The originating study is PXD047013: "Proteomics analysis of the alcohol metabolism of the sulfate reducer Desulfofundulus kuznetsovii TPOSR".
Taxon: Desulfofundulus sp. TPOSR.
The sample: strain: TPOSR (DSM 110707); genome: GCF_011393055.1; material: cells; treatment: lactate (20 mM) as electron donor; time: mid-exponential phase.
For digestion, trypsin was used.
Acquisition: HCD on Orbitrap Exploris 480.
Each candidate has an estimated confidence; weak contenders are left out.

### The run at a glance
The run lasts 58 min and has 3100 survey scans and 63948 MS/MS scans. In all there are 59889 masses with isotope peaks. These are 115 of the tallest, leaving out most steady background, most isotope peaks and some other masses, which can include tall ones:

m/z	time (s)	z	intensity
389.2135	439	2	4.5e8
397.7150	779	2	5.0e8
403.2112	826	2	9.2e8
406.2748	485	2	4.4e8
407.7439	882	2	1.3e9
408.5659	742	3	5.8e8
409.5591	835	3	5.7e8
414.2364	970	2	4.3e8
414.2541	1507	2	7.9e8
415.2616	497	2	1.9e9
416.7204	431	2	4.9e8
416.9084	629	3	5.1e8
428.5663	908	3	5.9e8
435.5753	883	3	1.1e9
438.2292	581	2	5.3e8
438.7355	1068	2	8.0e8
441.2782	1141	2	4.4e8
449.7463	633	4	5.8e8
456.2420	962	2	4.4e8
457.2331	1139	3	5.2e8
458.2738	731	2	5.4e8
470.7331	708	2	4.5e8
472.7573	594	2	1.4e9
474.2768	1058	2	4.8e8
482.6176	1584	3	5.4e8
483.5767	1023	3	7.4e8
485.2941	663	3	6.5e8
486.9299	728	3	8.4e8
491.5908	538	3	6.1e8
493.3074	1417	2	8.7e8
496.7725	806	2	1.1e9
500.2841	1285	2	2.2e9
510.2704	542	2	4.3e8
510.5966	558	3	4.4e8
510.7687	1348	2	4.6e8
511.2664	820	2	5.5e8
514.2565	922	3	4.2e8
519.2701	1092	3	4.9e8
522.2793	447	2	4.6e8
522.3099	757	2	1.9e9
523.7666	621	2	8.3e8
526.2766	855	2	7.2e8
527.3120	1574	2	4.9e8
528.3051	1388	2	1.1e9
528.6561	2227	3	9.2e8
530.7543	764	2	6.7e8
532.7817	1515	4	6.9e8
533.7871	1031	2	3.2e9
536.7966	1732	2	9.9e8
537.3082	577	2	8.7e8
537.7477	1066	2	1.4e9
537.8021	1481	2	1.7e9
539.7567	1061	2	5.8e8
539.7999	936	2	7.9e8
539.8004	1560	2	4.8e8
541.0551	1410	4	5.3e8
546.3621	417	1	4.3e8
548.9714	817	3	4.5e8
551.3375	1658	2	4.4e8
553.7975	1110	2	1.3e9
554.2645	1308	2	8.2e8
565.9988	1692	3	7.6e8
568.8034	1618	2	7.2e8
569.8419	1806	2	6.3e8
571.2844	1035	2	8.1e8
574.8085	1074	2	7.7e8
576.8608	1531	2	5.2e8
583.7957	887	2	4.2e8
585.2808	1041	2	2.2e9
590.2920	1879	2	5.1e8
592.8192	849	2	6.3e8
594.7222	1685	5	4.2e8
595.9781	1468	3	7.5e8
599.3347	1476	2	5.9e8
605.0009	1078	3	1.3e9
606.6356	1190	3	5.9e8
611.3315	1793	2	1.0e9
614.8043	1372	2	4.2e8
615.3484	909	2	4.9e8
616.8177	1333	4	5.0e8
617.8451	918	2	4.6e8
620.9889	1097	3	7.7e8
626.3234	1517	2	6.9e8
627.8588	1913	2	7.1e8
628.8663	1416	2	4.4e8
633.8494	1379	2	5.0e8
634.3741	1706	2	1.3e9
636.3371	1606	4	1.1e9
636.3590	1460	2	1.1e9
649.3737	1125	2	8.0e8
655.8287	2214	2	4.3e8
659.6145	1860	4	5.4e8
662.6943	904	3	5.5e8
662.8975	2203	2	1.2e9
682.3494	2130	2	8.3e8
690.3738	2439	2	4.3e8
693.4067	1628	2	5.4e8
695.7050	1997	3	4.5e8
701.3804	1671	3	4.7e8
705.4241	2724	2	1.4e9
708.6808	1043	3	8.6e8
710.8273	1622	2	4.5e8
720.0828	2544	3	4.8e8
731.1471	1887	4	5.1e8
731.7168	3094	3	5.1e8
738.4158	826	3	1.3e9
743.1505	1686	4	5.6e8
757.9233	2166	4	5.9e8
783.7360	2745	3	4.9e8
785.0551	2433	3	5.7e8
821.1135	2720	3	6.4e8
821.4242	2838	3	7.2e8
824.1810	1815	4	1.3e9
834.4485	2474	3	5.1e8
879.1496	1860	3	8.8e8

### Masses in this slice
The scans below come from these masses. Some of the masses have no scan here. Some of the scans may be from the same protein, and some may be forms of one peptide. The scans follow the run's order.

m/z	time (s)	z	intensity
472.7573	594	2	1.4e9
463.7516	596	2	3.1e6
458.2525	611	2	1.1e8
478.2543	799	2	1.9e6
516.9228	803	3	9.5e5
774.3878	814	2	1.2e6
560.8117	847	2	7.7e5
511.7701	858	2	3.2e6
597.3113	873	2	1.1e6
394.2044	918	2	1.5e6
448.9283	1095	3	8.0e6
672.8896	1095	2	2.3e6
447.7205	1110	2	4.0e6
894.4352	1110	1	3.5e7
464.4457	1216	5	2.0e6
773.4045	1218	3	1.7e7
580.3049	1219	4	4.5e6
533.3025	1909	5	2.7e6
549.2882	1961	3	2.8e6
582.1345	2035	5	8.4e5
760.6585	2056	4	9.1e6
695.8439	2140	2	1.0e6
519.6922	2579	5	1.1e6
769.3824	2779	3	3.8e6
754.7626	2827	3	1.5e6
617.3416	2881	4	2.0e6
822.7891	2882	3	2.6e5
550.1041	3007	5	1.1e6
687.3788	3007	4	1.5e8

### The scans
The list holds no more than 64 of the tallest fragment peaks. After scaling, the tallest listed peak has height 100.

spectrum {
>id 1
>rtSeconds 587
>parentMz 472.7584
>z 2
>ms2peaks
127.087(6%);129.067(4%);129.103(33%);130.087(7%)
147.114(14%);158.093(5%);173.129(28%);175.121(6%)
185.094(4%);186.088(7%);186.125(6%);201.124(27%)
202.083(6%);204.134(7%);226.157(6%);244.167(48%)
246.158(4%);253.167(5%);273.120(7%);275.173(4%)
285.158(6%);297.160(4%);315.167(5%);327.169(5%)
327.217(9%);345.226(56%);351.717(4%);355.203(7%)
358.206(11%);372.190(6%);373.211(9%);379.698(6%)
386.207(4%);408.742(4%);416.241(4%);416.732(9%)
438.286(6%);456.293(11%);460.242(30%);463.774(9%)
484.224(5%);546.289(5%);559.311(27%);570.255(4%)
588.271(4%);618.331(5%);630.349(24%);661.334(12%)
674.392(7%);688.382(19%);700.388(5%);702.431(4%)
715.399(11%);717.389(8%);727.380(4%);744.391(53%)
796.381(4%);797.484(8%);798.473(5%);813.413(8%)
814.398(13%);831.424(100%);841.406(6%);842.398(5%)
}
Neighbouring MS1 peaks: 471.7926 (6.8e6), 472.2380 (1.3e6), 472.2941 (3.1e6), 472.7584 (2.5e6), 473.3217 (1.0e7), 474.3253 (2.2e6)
Peak identities: 831.42 is y8, 744.39 is y7, 244.17 is y2, 129.10 is y1-H2O, 460.24 is y4, 173.13 is a2, 201.12 is b2, 559.31 is y5, 630.35 is y6, 147.11 is y1, 814.40 is y8-NH3, 373.21 is y3, 813.41 is y8-H2O, 186.09 is internal NA, 355.20 is y3-H2O, 130.09 is y1-NH3, 273.12 is internal SNA, 372.19 is internal SNAV, 285.16 is internal NAV, 226.16 is y2-H2O, 202.08 is internal SN, 315.17 is b3, 158.09 is internal NA-CO, 386.21 is b4, 297.16 is b3-H2O
Proposed sequence: ISNAVSEPK (near certain, 99%)

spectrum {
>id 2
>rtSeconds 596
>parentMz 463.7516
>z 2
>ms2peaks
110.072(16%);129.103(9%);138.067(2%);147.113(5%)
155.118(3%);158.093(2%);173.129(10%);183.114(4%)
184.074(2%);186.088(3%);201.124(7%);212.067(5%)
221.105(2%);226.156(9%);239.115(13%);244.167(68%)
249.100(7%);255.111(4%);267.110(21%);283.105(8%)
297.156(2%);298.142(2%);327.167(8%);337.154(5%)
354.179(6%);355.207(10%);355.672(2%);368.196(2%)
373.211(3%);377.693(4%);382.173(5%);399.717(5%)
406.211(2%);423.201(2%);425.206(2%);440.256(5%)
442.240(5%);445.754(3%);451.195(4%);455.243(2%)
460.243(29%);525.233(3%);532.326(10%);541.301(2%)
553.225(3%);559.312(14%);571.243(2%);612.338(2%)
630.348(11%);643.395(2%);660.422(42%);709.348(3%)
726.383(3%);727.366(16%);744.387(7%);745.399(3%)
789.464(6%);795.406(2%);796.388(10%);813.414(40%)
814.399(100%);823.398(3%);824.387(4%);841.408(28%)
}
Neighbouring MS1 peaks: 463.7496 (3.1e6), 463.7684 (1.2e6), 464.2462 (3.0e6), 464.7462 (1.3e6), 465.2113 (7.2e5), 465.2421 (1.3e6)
Relative to scan 1, the neutral mass is about 18.01 Da lighter. Recurring here: that scan's y1, y2, y3, y4, y5, y6 and y7. Shifted by that mass: that scan's b2 to 183.11, b3 to 297.16, b4 to 368.20, y8 to 813.41.
Peak identities: 244.17 is y2, 813.41 is y8, 460.24 is y4, 727.37 is y7-NH3, 559.31 is y5, 630.35 is y6, 796.39 is y8-NH3, 226.16 is y2-H2O, 129.10 is y1-H2O, 744.39 is y7, 354.18 is internal S[Dehydrated]NAV, 147.11 is y1, 255.11 is internal S[Dehydrated]NA, 183.11 is b2, 373.21 is y3, 726.38 is y7-H2O, 155.12 is a2, 541.30 is y5-H2O, 368.20 is b4, 612.34 is y6-H2O, 297.16 is b3, 795.41 is y8-H2O, 455.24 is precursor-NH3++
Proposed sequence: IS[Dehydrated]NAVSEPK (very likely, 85%)

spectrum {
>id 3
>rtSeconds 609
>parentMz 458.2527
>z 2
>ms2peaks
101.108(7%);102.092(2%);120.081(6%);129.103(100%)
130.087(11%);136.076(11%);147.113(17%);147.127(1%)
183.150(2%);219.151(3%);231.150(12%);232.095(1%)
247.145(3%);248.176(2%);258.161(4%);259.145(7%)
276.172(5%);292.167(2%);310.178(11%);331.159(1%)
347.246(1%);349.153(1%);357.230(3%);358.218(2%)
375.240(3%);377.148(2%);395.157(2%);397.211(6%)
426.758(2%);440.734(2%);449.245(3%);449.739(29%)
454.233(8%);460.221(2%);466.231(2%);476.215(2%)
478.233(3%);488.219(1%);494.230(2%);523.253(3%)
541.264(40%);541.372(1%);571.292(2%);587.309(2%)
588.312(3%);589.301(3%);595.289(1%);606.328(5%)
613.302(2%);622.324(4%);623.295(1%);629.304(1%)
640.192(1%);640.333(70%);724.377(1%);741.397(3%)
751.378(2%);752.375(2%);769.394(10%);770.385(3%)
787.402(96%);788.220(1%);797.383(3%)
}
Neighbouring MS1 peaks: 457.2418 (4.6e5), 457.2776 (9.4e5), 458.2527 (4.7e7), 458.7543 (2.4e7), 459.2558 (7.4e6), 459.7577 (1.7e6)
Peak identities: 129.10 is y1-H2O, 787.40 is y7, 640.33 is y6, 541.26 is y5, 449.74 is precursor-NH3++, 147.11 is y1, 310.18 is y2, 130.09 is y1-NH3, 136.08 is immonium Y, 769.39 is b7, 454.23 is y4, 101.11 is a1, 259.15 is b2-NH3, 120.08 is immonium F, 397.21 is y3, 606.33 is b6, 276.17 is b2, 258.16 is b2-H2O, 622.32 is y6-H2O, 219.15 is internal FV-CO, 741.40 is a7, 375.24 is b3, 588.31 is b6-H2O, 523.25 is y5-H2O, 449.25 is precursor-H2O++, 357.23 is b3-H2O, 589.30 is b6-NH3, 247.15 is internal FV, 358.22 is b3-NH3, 292.17 is y2-H2O, 751.38 is b7-H2O, 395.16 is internal SGSY, 248.18 is a2, 232.10 is internal SGS, 347.25 is a3
Proposed sequence: KFVSGSYK (near certain, 99%)

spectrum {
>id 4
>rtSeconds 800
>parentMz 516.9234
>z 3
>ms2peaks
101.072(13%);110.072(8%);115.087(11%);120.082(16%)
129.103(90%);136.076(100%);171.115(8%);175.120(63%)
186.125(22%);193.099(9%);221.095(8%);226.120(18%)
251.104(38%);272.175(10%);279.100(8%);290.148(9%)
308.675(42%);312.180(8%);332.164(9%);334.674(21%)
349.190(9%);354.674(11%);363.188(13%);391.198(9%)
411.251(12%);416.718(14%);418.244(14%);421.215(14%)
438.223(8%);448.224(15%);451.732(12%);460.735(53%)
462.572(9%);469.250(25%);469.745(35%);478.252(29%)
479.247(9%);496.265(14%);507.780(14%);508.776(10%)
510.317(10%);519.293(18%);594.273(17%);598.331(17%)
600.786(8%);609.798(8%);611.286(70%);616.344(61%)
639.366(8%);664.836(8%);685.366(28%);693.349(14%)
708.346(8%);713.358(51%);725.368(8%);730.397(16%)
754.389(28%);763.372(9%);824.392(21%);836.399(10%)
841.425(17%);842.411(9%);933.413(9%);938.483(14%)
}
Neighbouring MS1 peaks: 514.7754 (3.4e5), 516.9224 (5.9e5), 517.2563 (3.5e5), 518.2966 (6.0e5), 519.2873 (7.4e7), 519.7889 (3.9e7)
Peak identities: 136.08 is immonium Y, 611.29 is b5, 175.12 is y1, 616.34 is y5, 460.74 is y8-H2O++, 713.36 is y6, 308.68 is y5++, 251.10 is internal YD-CO, 469.75 is y8++, 478.25 is b4-H2O, 186.13 is internal GK, 824.39 is y7-NH3, 519.29 is y4, 226.12 is internal PQ, 841.43 is y7, 598.33 is y5-H2O, 120.08 is immonium F, 418.24 is y3, 938.48 is y8, 421.22 is y7++, 496.27 is b4, 101.07 is immonium Q, 354.67 is b6++, 836.40 is b7, 290.15 is y2, 349.19 is internal GKY, 933.41 is b8, 708.35 is b6, 279.10 is internal YD
Proposed sequence: FGKYDPQN[Ammonia-loss]PTKDR (likely, 70%); FGKYDPQ[Ammonia-loss]NPTKDR (long shot, 5%)
Positional isomers that this scan does not fully resolve.

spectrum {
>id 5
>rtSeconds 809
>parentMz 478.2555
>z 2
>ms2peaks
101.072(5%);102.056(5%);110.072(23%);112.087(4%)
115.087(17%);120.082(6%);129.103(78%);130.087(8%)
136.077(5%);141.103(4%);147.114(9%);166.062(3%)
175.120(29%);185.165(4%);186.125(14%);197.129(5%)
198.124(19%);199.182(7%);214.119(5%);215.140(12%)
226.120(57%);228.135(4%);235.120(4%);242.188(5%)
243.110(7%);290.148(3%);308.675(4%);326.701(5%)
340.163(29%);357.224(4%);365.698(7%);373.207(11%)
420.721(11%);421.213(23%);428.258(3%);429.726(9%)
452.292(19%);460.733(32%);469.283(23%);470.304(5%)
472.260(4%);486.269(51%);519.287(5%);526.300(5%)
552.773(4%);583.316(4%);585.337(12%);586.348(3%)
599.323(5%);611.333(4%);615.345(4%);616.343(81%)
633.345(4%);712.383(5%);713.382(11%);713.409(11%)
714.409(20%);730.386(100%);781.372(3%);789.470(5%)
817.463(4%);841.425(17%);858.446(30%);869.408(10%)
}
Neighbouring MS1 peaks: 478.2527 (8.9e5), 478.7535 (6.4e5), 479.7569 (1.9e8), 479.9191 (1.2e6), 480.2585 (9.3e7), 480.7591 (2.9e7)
Peak identities: 730.39 is y6, 616.34 is y5, 226.12 is b2, 858.45 is y7, 340.16 is b3, 175.12 is y1, 421.21 is y7-NH3++, 198.12 is a2, 841.43 is y7-NH3, 420.72 is y7-H2O++, 429.73 is y7++, 243.11 is internal QN, 365.70 is y6++, 712.38 is y6-H2O, 519.29 is y4, 599.32 is y5-NH3, 101.07 is immonium Q, 112.09 is immonium R-NH3, 308.68 is y5++, 290.15 is y2
Proposed sequence: PQNPTKDR (near certain, 99%)

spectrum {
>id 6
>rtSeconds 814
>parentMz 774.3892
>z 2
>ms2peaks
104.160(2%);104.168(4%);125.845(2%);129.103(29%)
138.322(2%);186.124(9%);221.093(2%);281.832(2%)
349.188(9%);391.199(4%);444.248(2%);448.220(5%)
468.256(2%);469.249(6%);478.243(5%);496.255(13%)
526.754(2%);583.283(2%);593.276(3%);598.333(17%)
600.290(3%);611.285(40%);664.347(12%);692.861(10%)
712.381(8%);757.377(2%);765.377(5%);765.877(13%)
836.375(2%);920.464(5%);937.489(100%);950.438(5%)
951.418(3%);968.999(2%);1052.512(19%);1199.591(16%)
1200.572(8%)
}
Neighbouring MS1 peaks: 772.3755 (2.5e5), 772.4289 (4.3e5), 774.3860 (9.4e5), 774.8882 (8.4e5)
Peak identities: 937.49 is y8, 611.29 is b5, 1052.51 is y9, 598.33 is y5, 496.26 is b4, 765.88 is precursor-NH3++, 186.12 is internal GK, 349.19 is internal GKY, 712.38 is y6, 469.25 is y8++, 765.38 is precursor-H2O++, 478.24 is b4-H2O, 950.44 is b8, 920.46 is y8-NH3, 593.28 is b5-H2O, 526.75 is y9++
Proposed sequence: FGKYDPQNPT[Dehydrated]KDR (long shot, 20%); FGKYDPQNPTKD[Dehydrated]R (long shot, 15%)
Positional isomers that this scan does not fully resolve.

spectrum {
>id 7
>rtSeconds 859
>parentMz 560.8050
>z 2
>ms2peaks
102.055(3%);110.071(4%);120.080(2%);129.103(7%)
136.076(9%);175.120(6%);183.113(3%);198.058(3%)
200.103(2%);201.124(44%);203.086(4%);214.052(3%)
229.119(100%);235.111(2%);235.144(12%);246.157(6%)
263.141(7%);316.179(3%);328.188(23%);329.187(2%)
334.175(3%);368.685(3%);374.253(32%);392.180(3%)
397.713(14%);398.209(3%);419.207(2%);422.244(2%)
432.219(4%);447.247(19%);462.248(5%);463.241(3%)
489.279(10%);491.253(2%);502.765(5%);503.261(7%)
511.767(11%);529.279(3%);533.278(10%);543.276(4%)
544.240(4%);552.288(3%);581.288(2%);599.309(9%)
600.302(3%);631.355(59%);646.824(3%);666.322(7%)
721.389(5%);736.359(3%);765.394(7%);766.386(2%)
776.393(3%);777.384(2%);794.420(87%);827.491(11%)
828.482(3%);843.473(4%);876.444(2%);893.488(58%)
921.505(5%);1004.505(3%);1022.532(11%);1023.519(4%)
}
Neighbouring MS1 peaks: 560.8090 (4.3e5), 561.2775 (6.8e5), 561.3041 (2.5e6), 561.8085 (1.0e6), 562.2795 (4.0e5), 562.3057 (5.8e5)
Peak identities: 136.08 is immonium Y, 666.32 is y6, 503.26 is y5, 765.39 is y7, 246.16 is y2, 175.12 is y1, 432.22 is y4, 102.06 is immonium E, 552.29 is precursor-NH3++
Proposed sequence: IIEVYAADAR (likely, 75%)

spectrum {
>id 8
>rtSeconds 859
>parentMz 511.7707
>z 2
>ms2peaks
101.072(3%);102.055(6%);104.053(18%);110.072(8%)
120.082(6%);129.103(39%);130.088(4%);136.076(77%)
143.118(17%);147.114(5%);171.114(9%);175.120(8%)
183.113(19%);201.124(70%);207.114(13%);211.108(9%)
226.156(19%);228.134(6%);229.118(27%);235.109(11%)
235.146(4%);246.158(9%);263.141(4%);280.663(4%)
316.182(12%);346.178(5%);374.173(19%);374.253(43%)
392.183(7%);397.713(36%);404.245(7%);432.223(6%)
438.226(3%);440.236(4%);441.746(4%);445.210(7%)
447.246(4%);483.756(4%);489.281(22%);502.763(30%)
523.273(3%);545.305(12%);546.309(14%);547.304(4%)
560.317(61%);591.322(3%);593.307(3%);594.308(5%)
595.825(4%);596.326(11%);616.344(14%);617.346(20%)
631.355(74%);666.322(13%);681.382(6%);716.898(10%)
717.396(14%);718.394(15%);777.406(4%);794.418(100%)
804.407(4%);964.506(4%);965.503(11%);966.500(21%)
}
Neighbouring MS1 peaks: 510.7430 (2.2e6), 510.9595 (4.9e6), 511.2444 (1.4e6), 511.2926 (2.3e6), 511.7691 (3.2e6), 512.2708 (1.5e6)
Peak identities: 794.42 is y7, 136.08 is immonium Y, 631.36 is y6, 201.12 is a2, 560.32 is y5, 374.25 is y3, 129.10 is y1-H2O, 397.71 is y7++, 502.76 is precursor-H2O++, 229.12 is b2, 489.28 is y4, 374.17 is b3-H2O, 207.11 is internal YA-CO, 316.18 is y6++, 235.11 is internal YA, 211.11 is b2-H2O, 445.21 is b4-H2O, 392.18 is b3, 102.06 is a1, 147.11 is y1, 447.25 is y8++, 235.15 is internal VY-CO, 130.09 is y1-NH3, 263.14 is internal VY, 280.66 is y5++
Proposed sequence: EVYAADARK (near certain, 99%)

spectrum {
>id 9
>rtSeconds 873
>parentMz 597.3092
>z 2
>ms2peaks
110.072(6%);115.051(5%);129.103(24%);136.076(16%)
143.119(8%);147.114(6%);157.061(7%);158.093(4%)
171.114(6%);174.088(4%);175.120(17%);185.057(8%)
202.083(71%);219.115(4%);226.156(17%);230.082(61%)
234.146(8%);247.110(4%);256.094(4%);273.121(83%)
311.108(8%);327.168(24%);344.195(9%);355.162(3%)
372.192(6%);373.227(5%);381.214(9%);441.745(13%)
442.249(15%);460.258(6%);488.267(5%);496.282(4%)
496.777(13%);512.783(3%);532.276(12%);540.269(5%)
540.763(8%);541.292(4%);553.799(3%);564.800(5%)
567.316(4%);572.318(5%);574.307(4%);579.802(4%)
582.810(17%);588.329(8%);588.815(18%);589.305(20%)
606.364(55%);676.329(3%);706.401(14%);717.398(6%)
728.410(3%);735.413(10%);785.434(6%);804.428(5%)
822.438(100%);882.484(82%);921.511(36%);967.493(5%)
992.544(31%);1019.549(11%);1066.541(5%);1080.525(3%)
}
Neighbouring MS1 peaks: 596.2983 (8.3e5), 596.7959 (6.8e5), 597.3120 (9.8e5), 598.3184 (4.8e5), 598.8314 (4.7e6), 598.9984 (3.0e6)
Peak identities: 822.44 is y7, 273.12 is b3, 202.08 is b2, 606.36 is y5, 921.51 is y8, 992.54 is y9, 129.10 is y1-H2O, 226.16 is internal PK, 496.78 is y9++, 735.41 is y6, 344.20 is a4, 381.21 is y3, 234.15 is y2, 185.06 is b2-NH3, 143.12 is internal AV-CO, 372.19 is b4, 147.11 is y1, 717.40 is y6-H2O, 460.26 is internal PKFS, 171.11 is internal AV, 804.43 is y7-H2O, 488.27 is y9-NH3++, 373.23 is internal PKF, 256.09 is b3-NH3, 174.09 is a2, 355.16 is b4-NH3, 553.80 is y10++
Proposed sequence: SNAVSEPKFSK (very likely, 90%)

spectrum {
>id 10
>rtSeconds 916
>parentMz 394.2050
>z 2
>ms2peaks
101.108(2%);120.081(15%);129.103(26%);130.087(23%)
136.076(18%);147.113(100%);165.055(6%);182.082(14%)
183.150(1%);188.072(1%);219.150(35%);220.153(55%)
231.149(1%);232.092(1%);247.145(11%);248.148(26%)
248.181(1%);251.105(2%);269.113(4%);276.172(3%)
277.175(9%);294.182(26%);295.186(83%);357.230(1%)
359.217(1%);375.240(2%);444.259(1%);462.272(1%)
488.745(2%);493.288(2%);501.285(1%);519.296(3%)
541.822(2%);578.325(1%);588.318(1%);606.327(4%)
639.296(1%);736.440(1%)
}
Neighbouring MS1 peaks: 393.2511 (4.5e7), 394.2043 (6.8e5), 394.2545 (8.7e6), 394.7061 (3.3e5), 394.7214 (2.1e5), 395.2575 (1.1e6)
Peak identities: none made
Proposed sequence: unassigned

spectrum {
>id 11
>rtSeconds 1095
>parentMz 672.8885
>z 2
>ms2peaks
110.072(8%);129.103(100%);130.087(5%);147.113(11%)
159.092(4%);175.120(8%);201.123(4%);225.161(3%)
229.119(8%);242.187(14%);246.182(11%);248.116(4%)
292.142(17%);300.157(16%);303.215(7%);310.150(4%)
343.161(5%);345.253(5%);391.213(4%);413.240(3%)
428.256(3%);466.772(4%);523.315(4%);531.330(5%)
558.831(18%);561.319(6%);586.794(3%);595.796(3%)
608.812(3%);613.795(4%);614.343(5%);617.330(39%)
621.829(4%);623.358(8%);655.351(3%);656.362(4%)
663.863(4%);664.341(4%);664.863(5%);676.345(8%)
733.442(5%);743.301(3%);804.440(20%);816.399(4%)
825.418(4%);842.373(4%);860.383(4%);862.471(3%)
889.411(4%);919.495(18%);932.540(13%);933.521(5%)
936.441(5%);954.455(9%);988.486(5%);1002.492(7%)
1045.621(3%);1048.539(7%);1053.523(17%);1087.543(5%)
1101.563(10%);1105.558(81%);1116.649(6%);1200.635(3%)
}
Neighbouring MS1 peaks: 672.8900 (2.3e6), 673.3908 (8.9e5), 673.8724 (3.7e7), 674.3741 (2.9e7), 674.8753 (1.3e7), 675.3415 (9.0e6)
Peak identities: 804.44 is y6, 558.83 is y9++, 300.16 is b3, 932.54 is y7, 229.12 is b2, 175.12 is y1, 676.35 is y5, 623.36 is y10++, 561.32 is y4, 1116.65 is y9, 614.34 is y10-H2O++, 523.32 is y8++, 201.12 is a2, 466.77 is y7++, 159.09 is immonium W, 1045.62 is y8, 413.24 is b4
Proposed sequence: VEALKKDLWSR (near certain, 99%)

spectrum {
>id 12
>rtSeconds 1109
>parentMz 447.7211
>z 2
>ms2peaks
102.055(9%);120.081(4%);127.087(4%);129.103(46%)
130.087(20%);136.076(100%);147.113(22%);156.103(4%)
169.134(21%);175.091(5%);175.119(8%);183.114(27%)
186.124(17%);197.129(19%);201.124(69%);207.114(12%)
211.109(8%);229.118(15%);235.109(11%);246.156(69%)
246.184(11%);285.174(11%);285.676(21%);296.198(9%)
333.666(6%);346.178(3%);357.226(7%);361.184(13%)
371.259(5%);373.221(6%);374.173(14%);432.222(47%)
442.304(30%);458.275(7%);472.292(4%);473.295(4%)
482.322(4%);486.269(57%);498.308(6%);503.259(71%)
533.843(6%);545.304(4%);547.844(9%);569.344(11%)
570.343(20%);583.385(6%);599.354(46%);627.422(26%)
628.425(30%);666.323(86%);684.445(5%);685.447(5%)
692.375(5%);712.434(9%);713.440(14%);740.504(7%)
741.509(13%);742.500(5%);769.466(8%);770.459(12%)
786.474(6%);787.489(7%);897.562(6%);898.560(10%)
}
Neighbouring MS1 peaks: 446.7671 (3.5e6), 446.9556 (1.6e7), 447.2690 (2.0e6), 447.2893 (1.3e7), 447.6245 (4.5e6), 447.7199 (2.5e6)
Relative to scan 8, this peptide measures about 128.10 Da lighter. The peaks in common include that scan's b2. Moved by the same mass: scan 8's y3 to 246.16 (y2 here), y4 to 361.18 (y3 here), y5 to 432.22 (y4 here), y6 to 503.26 (y5 here), y7 to 666.32 (y6 here).
Peak identities: 136.08 is immonium Y, 666.32 is y6, 503.26 is y5, 246.16 is y2, 201.12 is a2, 432.22 is y4, 229.12 is b2, 374.17 is b3-H2O, 361.18 is y3, 207.11 is internal YA-CO, 235.11 is internal YA, 102.06 is a1, 175.12 is y1, 211.11 is b2-H2O, 333.67 is y6++
Proposed sequence: EVYAADAR (near certain, 99%)

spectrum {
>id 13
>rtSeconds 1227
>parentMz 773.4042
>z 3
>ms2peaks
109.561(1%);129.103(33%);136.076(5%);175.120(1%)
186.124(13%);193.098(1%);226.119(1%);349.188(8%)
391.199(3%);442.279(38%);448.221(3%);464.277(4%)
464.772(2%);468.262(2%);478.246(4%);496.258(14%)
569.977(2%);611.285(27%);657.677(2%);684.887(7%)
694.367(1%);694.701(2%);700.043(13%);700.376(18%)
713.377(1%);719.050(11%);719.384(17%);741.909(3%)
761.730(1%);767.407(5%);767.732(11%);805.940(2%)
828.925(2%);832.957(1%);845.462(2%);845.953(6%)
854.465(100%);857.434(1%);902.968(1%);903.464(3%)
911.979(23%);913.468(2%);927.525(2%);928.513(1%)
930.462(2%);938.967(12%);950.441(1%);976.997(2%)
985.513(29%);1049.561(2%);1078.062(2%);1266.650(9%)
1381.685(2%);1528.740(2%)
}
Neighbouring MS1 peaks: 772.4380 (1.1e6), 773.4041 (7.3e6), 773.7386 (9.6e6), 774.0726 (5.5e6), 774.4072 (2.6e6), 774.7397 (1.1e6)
Peak identities: 854.47 is y15++, 442.28 is y4, 611.29 is b5, 911.98 is y16++, 496.26 is b4, 186.12 is internal GK, 938.97 is b16++, 767.73 is precursor-NH3+++, 349.19 is internal GKY, 684.89 is y12++, 845.95 is y15-NH3++, 136.08 is immonium Y, 767.41 is precursor-H2O+++, 464.28 is y8++, 478.25 is b4-H2O, 741.91 is y13++, 903.46 is y16-NH3++, 805.94 is y14++, 845.46 is y15-H2O++, 468.26 is a4, 930.46 is b16-NH3++, 175.12 is y1, 950.44 is b8, 902.97 is y16-H2O++, 226.12 is internal PQ
Proposed sequence: FGKYDPQNPTKDRITDIGPR (very likely, 90%)

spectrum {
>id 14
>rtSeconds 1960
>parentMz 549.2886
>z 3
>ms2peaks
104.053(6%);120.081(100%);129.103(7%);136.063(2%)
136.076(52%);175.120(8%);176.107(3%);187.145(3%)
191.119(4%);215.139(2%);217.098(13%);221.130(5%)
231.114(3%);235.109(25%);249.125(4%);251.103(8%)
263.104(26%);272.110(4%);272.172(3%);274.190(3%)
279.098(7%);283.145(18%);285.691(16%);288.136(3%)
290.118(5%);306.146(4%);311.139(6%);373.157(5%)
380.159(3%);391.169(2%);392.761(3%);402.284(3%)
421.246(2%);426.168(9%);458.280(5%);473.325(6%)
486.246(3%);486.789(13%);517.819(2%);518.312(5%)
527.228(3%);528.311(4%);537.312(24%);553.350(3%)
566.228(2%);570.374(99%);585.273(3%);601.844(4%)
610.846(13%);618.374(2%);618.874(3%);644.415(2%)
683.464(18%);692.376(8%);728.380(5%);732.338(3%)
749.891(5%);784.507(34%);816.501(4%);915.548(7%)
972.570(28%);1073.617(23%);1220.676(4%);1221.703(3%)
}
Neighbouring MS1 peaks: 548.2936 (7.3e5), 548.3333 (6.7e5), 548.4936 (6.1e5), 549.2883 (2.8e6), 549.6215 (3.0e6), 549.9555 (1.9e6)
Peak identities: 120.08 is immonium F, 570.37 is y5, 136.08 is immonium Y, 784.51 is y7, 972.57 is y9, 263.10 is b2, 235.11 is a2, 537.31 is y10++, 1073.62 is y10, 283.15 is internal YF-CO, 683.46 is y6, 285.69 is y5++, 486.79 is y9++, 610.85 is y11++, 426.17 is b3, 692.38 is y12++, 175.12 is y1, 251.10 is internal DY-CO, 915.55 is y8, 279.10 is internal DY, 311.14 is internal YF, 473.33 is y4, 104.05 is immonium M, 290.12 is internal TGM, 458.28 is y8++, 749.89 is y13++, 221.13 is internal FT-CO, 272.11 is internal TGM-H2O, 601.84 is y11-H2O++, 249.13 is internal FT, 528.31 is y10-H2O++, 306.15 is internal FTG, 1220.68 is y11, 553.35 is y5-NH3, 288.14 is internal FTG-H2O, 402.28 is y3, 274.19 is y2, 187.15 is internal TL-CO, 392.76 is y7++, 231.11 is internal FT-H2O, 391.17 is internal TGMT, 215.14 is internal TL
Proposed sequence: FDYFTGMTLPAKVR (near certain, 99%)

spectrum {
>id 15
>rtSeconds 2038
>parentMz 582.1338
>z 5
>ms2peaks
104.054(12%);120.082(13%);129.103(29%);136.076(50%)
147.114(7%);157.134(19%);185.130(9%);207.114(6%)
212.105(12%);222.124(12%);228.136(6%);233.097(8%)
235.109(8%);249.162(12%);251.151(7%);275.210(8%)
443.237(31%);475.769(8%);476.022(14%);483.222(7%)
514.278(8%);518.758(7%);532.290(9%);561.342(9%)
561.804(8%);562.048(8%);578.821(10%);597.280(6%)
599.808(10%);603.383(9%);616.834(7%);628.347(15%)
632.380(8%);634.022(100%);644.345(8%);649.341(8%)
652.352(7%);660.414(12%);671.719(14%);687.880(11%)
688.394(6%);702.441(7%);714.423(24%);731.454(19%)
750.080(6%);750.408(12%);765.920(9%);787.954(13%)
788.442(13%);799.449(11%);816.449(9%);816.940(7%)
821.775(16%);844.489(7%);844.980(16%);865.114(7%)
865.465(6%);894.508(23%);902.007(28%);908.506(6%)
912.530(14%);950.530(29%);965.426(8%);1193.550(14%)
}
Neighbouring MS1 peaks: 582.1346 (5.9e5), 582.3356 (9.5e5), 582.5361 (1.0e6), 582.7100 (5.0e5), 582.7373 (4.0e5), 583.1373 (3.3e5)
Peak identities: 634.02 is y16+++, 136.08 is immonium Y, 950.53 is y16++, 129.10 is y1-H2O, 902.01 is y15++, 714.42 is y12++, 894.51 is b8, 731.45 is b7, 844.98 is y14++, 671.72 is y17+++, 120.08 is immonium F, 787.95 is y13++, 660.41 is b6, 212.11 is internal PN, 603.38 is y5, 561.34 is b5, 235.11 is b2, 275.21 is y2, 702.44 is y6, 147.11 is y1, 207.11 is a2, 228.14 is internal VQ
Proposed sequence: FSKVVVAYLPNNFPRFPEVVQTVKK (near certain, 99%)
Another precursor seems to contribute: AGDIIHDQDVEILNPDLHIATLAPNGR (5+), giving 443.24 is y4, 514.28 is y5, 799.45 is y8, 912.53 is y9, 1193.55 is b11

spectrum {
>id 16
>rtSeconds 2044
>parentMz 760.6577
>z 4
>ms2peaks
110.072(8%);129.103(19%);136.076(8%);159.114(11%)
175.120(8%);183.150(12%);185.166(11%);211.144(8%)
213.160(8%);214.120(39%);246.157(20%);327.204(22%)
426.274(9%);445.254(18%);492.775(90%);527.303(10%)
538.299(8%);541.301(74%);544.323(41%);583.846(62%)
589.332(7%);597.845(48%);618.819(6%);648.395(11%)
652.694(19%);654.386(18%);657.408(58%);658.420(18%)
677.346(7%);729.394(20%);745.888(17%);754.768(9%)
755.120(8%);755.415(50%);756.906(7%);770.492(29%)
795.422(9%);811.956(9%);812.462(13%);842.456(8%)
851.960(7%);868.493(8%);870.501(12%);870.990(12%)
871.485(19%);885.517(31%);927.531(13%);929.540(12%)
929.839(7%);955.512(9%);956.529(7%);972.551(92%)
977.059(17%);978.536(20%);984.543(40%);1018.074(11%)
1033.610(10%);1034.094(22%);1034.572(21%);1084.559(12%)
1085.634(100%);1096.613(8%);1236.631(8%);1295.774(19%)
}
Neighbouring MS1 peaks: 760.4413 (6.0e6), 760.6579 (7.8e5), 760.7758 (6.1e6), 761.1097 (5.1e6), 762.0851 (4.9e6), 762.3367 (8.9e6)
Peak identities: 978.54 is y18++, 652.69 is y18+++, 745.89 is y13++, 1084.56 is b8, 795.42 is y14++, 955.51 is b7, 110.07 is immonium H, 175.12 is y1, 136.08 is immonium Y, 538.30 is y4, 1236.63 is y11-H2O, 851.96 is y15++, 618.82 is y11-H2O++
Proposed sequence: WLYHE[Methyl]IVEPGVLVHVSETGDKVYTVR (long shot, 30%)

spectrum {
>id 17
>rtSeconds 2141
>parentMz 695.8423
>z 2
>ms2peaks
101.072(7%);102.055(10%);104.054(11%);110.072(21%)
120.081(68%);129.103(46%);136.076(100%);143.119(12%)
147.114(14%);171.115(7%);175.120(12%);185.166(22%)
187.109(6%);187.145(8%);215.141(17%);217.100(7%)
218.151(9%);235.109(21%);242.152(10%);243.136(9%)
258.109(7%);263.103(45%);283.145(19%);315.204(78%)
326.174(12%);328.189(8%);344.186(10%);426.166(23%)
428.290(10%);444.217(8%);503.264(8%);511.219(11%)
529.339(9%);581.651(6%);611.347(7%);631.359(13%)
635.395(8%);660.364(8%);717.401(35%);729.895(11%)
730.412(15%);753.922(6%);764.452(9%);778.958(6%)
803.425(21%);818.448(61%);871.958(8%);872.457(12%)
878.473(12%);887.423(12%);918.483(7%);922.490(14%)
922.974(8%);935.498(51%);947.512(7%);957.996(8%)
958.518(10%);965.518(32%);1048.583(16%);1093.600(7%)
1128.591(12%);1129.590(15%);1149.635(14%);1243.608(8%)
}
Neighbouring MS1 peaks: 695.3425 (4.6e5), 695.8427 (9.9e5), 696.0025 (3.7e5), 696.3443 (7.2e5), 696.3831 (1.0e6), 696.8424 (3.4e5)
Relative to scan 14, the neutral mass is about 255.17 Da lighter. Recurring here: that scan's b2 and b3. Shifted by that mass: that scan's y3 to 147.11 (y1 here), y4 to 218.15 (y2 here), y5 to 315.20 (y3 here), y6 to 428.29 (y4 here), y7 to 529.34 (y5 here).
Peak identities: 136.08 is immonium Y, 315.20 is y3, 120.08 is immonium F, 818.45 is y8, 129.10 is y1-H2O, 263.10 is b2, 717.40 is y7, 965.52 is y9, 426.17 is b3, 235.11 is a2, 215.14 is internal TL, 1129.59 is y10 isotope, 147.11 is y1, 1128.59 is y10, 104.05 is immonium M, 428.29 is y4, 218.15 is y2, 529.34 is y5, 1243.61 is y11, 187.15 is internal TL-CO, 947.51 is y9-H2O
Proposed sequence: FDYFTGMTLPAK (near certain, 99%)

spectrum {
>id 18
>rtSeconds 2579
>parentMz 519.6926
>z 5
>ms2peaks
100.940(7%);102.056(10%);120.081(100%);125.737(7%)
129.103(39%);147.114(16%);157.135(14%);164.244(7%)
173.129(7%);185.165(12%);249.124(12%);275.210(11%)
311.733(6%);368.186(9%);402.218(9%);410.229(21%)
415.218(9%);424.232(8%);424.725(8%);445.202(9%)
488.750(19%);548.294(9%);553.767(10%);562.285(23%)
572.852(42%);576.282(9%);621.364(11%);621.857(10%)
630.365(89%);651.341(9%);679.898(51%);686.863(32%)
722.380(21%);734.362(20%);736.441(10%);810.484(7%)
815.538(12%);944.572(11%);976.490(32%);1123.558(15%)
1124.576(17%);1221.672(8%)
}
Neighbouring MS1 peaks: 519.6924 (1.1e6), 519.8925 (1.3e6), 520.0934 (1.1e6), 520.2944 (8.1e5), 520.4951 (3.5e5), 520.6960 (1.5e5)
Peak identities: 120.08 is immonium F, 630.37 is y11++, 679.90 is y12++, 572.85 is y10++, 129.10 is y1-H2O, 976.49 is b8, 562.29 is b9++, 734.36 is b6, 488.75 is b8++, 147.11 is y1, 1123.56 is b9, 815.54 is y7, 249.12 is b2, 621.36 is y11-H2O++, 944.57 is y8, 275.21 is y2, 621.86 is y11-NH3++, 736.44 is y13++, 102.06 is immonium E, 553.77 is b9-NH3++, 415.22 is b7-H2O++, 424.23 is b7++
Proposed sequence: FTTRNNIEFIVDSLEKVEALKK (near certain, 99%)

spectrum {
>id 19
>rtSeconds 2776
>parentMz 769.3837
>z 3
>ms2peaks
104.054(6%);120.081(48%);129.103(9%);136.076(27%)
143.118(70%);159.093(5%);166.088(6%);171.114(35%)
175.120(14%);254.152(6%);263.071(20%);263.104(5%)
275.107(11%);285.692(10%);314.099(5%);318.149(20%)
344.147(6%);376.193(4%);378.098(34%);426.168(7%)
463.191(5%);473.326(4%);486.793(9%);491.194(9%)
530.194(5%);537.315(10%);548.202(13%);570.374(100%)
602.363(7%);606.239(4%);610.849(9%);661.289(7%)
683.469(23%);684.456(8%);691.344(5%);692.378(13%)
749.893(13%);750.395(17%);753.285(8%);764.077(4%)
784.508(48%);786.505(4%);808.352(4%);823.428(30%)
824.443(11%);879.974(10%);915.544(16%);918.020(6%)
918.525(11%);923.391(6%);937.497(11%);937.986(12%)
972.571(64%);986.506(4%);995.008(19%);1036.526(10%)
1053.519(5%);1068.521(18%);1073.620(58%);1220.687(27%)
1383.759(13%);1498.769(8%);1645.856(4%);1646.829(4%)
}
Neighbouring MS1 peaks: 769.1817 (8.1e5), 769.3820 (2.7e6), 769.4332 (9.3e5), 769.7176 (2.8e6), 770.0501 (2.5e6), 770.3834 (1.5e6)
Peak identities: 570.37 is y5, 143.12 is a2, 972.57 is y9, 1073.62 is y10, 120.08 is immonium F, 784.51 is y7, 171.11 is b2, 823.43 is y14++, 136.08 is immonium Y, 1220.69 is y11, 683.47 is y6, 750.40 is y13++ isotope, 915.54 is y8, 175.12 is y1, 692.38 is y12++, 1383.76 is y12, 749.89 is y13++, 879.97 is y15++, 537.32 is y10++, 285.69 is y5++, 610.85 is y11++, 486.79 is y9++, 1498.77 is y13, 426.17 is internal FDY, 104.05 is immonium M, 263.10 is internal FD, 1645.86 is y14, 473.33 is y4
Proposed sequence: AVMDELFDYFTGMTLPAKVR picked at isotope +2 (very likely, 90%)

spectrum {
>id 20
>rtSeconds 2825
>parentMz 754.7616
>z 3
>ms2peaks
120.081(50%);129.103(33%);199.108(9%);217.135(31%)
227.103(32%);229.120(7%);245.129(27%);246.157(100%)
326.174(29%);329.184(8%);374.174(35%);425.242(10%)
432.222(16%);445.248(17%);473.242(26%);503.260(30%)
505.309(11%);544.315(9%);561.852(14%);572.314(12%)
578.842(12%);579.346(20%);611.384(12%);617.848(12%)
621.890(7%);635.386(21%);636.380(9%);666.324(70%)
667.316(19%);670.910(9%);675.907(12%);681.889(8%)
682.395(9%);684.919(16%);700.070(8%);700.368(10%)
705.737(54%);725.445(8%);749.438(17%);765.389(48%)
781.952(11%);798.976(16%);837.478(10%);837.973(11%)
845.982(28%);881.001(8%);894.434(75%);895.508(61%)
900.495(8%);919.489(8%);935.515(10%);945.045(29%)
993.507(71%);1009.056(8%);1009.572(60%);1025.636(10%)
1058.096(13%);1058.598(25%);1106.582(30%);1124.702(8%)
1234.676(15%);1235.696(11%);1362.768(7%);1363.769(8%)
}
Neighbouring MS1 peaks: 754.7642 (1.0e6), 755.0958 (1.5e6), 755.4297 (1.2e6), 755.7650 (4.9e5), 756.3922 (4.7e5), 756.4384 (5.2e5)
Compared with scan 12, this peptide measures about 1367.84 Da heavier. Recurring here: that scan's y2, y4, y5 and y6.
Peak identities: 246.16 is y2, 894.43 is y8, 666.32 is y6, 895.51 is y16++, 1009.57 is y18++, 705.74 is y19+++, 120.08 is immonium F, 765.39 is y7, 374.17 is b3, 227.10 is internal PE, 217.14 is a2, 503.26 is y5, 945.05 is y17++, 326.17 is internal PEV, 845.98 is y15++, 245.13 is b2, 473.24 is b4, 1058.60 is y19++ isotope, 749.44 is b13++, 445.25 is a4, 684.92 is b12++, 798.98 is b14++, 432.22 is y4, 1058.10 is y19++, 675.91 is b12-H2O++, 572.31 is b5, 837.97 is y15-NH3++ isotope, 425.24 is internal PEVV, 837.48 is y15-NH3++, 199.11 is internal PE-CO, 544.32 is a5, 1009.06 is b18++, 229.12 is internal EV
Proposed sequence: FPEVVNTVKKIIEVYAADAR (near certain, 99%)

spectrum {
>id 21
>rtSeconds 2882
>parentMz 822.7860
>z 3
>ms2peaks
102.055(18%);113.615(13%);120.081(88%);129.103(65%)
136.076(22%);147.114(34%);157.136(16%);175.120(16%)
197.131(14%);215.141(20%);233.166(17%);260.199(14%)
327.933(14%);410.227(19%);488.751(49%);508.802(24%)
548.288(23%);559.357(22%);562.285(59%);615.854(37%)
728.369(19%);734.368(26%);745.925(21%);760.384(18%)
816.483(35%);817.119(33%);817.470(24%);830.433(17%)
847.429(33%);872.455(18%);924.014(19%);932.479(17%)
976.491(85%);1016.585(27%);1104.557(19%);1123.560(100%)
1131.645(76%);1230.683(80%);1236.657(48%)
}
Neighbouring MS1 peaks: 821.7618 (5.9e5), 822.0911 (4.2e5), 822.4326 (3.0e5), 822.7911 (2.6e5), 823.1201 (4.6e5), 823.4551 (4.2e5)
Compared with scan 18, this peptide measures about 128.09 Da lighter. Shared peaks include scan 18's b6, b8, b8++, b9, b9++ and y1. Shifted by that mass, divided by the ion's charge: that scan's y8 to 816.48 (y7 here), y10++ to 508.80 (y9++ here), y12++ to 615.85 (y11++ here).
Peak identities: 1123.56 is b9, 120.08 is immonium F, 976.49 is b8, 1230.68 is y11, 1131.65 is y10, 129.10 is y1-H2O, 562.29 is b9++, 488.75 is b8++, 1236.66 is b10, 615.85 is y11++, 816.48 is y7, 147.11 is y1, 817.12 is precursor-NH3+++, 847.43 is b7, 1016.59 is y9, 734.37 is b6, 508.80 is y9++, 559.36 is y5, 745.93 is y13++, 924.01 is y16++, 102.06 is immonium E, 760.38 is b13-H2O++, 830.43 is b7-NH3, 260.20 is y2
Proposed sequence: FTTRNNIEFIVDSLEKVEALK (near certain, 99%)

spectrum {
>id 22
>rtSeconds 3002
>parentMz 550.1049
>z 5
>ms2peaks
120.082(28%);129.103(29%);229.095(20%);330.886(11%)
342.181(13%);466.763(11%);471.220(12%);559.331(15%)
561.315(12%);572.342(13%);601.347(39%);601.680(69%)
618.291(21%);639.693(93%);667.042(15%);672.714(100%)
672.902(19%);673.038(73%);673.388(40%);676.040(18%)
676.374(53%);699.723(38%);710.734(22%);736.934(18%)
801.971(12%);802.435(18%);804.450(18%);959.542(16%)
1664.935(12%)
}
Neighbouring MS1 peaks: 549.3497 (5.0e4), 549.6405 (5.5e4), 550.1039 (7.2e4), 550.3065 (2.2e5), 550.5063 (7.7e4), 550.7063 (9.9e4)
Against scan 11, this peptide measures about 1401.73 Da heavier. The peaks in common include that scan's y4, y6 and y7++.
Peak identities: 672.71 is y17+++, 639.69 is y16+++, 601.68 is y15+++ isotope, 601.35 is y15+++, 120.08 is immonium F, 618.29 is b5, 229.10 is b2, 672.90 is y11++, 802.44 is y20+++, 804.45 is y6, 736.93 is y12++, 572.34 is y14+++, 342.18 is b3, 471.22 is b4, 561.32 is y4, 466.76 is y7++
Proposed sequence: NNIEFIVDSLEKVEALKKDLWSR (near certain, 99%)

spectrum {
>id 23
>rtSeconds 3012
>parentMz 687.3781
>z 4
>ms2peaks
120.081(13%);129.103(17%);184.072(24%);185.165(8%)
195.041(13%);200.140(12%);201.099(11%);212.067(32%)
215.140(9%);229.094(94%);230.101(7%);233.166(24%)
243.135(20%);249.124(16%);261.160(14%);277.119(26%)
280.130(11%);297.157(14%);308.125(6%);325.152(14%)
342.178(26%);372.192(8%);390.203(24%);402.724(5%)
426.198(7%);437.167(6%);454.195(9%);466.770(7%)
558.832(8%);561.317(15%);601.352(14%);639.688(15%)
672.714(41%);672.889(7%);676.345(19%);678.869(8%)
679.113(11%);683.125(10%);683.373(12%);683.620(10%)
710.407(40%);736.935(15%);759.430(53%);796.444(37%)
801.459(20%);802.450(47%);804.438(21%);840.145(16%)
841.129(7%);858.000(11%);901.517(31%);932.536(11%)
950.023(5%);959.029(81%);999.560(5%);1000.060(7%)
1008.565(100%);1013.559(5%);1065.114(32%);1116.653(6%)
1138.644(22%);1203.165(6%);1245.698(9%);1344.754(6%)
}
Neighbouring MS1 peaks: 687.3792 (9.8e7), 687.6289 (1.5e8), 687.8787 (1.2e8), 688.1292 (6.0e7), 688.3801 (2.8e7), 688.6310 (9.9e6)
Same neutral mass as scan 22, in a different charge state and at about the same time. The peaks in common include that scan's y6, y7++, y11++, y12++, y15+++, y16+++, y17+++ and y20+++.
Peak identities: 1008.57 is y17++, 229.09 is b2, 959.03 is y16++, 759.43 is y19+++, 802.45 is y20+++, 672.71 is y17+++, 710.41 is y18+++, 212.07 is b2-NH3, 1065.11 is y18++, 901.52 is y15++, 277.12 is internal EF, 342.18 is b3, 233.17 is internal FI-CO, 390.20 is internal IEF, 1138.64 is y19++, 804.44 is y6, 243.14 is internal IE, 801.46 is y13++, 676.35 is y5, 249.12 is internal EF-CO, 840.15 is y21+++, 561.32 is y4, 639.69 is y16+++, 736.94 is y12++, 601.35 is y15+++, 261.16 is internal FI, 325.15 is b3-NH3, 120.08 is immonium F, 683.37 is precursor-NH3++++ isotope, 858.00 is y14++, 201.10 is a2, 932.54 is y7, 683.62 is precursor-NH3++++ 2nd isotope, 683.13 is precursor-NH3++++, 454.20 is b4-NH3, 215.14 is internal IE-CO, 1245.70 is y10, 372.19 is internal IEF-H2O, 558.83 is y9++, 672.89 is y11++, 466.77 is y7++, 1000.06 is y17-NH3++, 1203.17 is y20++, 1116.65 is y9, 402.72 is y6++, 950.02 is y16-H2O++, 999.56 is y17-H2O++
Proposed sequence: NNIEFIVDSLEKVEALKKDLWSR (near certain, 99%)

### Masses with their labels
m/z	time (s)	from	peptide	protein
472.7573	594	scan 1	ISNAVSEPK	Dissimilatory sulfite reductase beta subunit (A0A1M6DA33)
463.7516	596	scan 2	IS[Dehydrated]NAVSEPK	Dissimilatory sulfite reductase beta subunit (A0A1M6DA33)
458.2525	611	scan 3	KFVSGSYK	Dissimilatory sulfite reductase beta subunit (A0A1M6DA33)
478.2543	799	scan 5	PQNPTKDR	Dissimilatory sulfite reductase beta subunit (A0A1M6DA33)
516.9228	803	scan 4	FGKYDPQN[Ammonia-loss]PTKDR (uncertain)	Dissimilatory sulfite reductase beta subunit (A0A1M6DA33), if the peptide is right
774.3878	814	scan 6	FGKYDPQNPT[Dehydrated]KDR (only a guess)	Dissimilatory sulfite reductase beta subunit (A0A1M6DA33), if the peptide is right
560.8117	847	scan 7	IIEVYAADAR (uncertain)	a variant or close relative of Dissimilatory sulfite reductase beta subunit (A0A1M6DA33), if the peptide is right
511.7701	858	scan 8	EVYAADARK	a variant or close relative of Dissimilatory sulfite reductase beta subunit (A0A1M6DA33)
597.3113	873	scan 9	SNAVSEPKFSK	Dissimilatory sulfite reductase beta subunit (A0A1M6DA33)
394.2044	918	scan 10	unlabelled	-
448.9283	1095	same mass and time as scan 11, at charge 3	VEALKKDLWSR	Dissimilatory sulfite reductase beta subunit (A0A1M6DA33)
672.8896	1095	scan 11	VEALKKDLWSR	Dissimilatory sulfite reductase beta subunit (A0A1M6DA33)
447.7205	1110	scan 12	EVYAADAR	a variant or close relative of Dissimilatory sulfite reductase beta subunit (A0A1M6DA33)
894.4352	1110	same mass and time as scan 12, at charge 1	EVYAADAR	a variant or close relative of Dissimilatory sulfite reductase beta subunit (A0A1M6DA33)
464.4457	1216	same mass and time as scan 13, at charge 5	FGKYDPQNPTKDRITDIGPR	Dissimilatory sulfite reductase beta subunit (A0A1M6DA33)
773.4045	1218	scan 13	FGKYDPQNPTKDRITDIGPR	Dissimilatory sulfite reductase beta subunit (A0A1M6DA33)
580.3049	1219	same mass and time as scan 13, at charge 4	FGKYDPQNPTKDRITDIGPR	Dissimilatory sulfite reductase beta subunit (A0A1M6DA33)
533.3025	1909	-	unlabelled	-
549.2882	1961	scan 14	FDYFTGMTLPAKVR	Dissimilatory sulfite reductase beta subunit (A0A1M6DA33)
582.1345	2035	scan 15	FSKVVVAYLPNNFPRFPEVVQTVKK	Dissimilatory sulfite reductase beta subunit (A0A1M6DA33)
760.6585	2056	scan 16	WLYHE[Methyl]IVEPGVLVHVSETGDKVYTVR (only a guess)	Dissimilatory sulfite reductase beta subunit (A0A1M6DA33), if the peptide is right
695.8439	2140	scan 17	FDYFTGMTLPAK	Dissimilatory sulfite reductase beta subunit (A0A1M6DA33)
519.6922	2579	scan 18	FTTRNNIEFIVDSLEKVEALKK	Dissimilatory sulfite reductase beta subunit (A0A1M6DA33)
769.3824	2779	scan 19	AVMDELFDYFTGMTLPAKVR picked at isotope +2	Dissimilatory sulfite reductase beta subunit (A0A1M6DA33)
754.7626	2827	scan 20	FPEVVNTVKKIIEVYAADAR	a variant or close relative of Dissimilatory sulfite reductase beta subunit (A0A1M6DA33)
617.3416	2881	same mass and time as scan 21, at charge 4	FTTRNNIEFIVDSLEKVEALK	Dissimilatory sulfite reductase beta subunit (A0A1M6DA33)
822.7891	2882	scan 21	FTTRNNIEFIVDSLEKVEALK	Dissimilatory sulfite reductase beta subunit (A0A1M6DA33)
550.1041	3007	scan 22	NNIEFIVDSLEKVEALKKDLWSR	Dissimilatory sulfite reductase beta subunit (A0A1M6DA33)
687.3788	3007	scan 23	NNIEFIVDSLEKVEALKKDLWSR	Dissimilatory sulfite reductase beta subunit (A0A1M6DA33)

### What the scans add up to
- Scans 1, 2, 3, 5, 8, 9, 11, 12, 13, 14, 15, 17, 18, 19, 20, 21, 22 and 23: 16 peptides of Dissimilatory sulfite reductase beta subunit (SAMN02745219_00873, A0A1M6DA33, Desulfofundulus thermosubterraneus) or of its close relatives. Scans 4, 6, 7 and 16 may belong here too.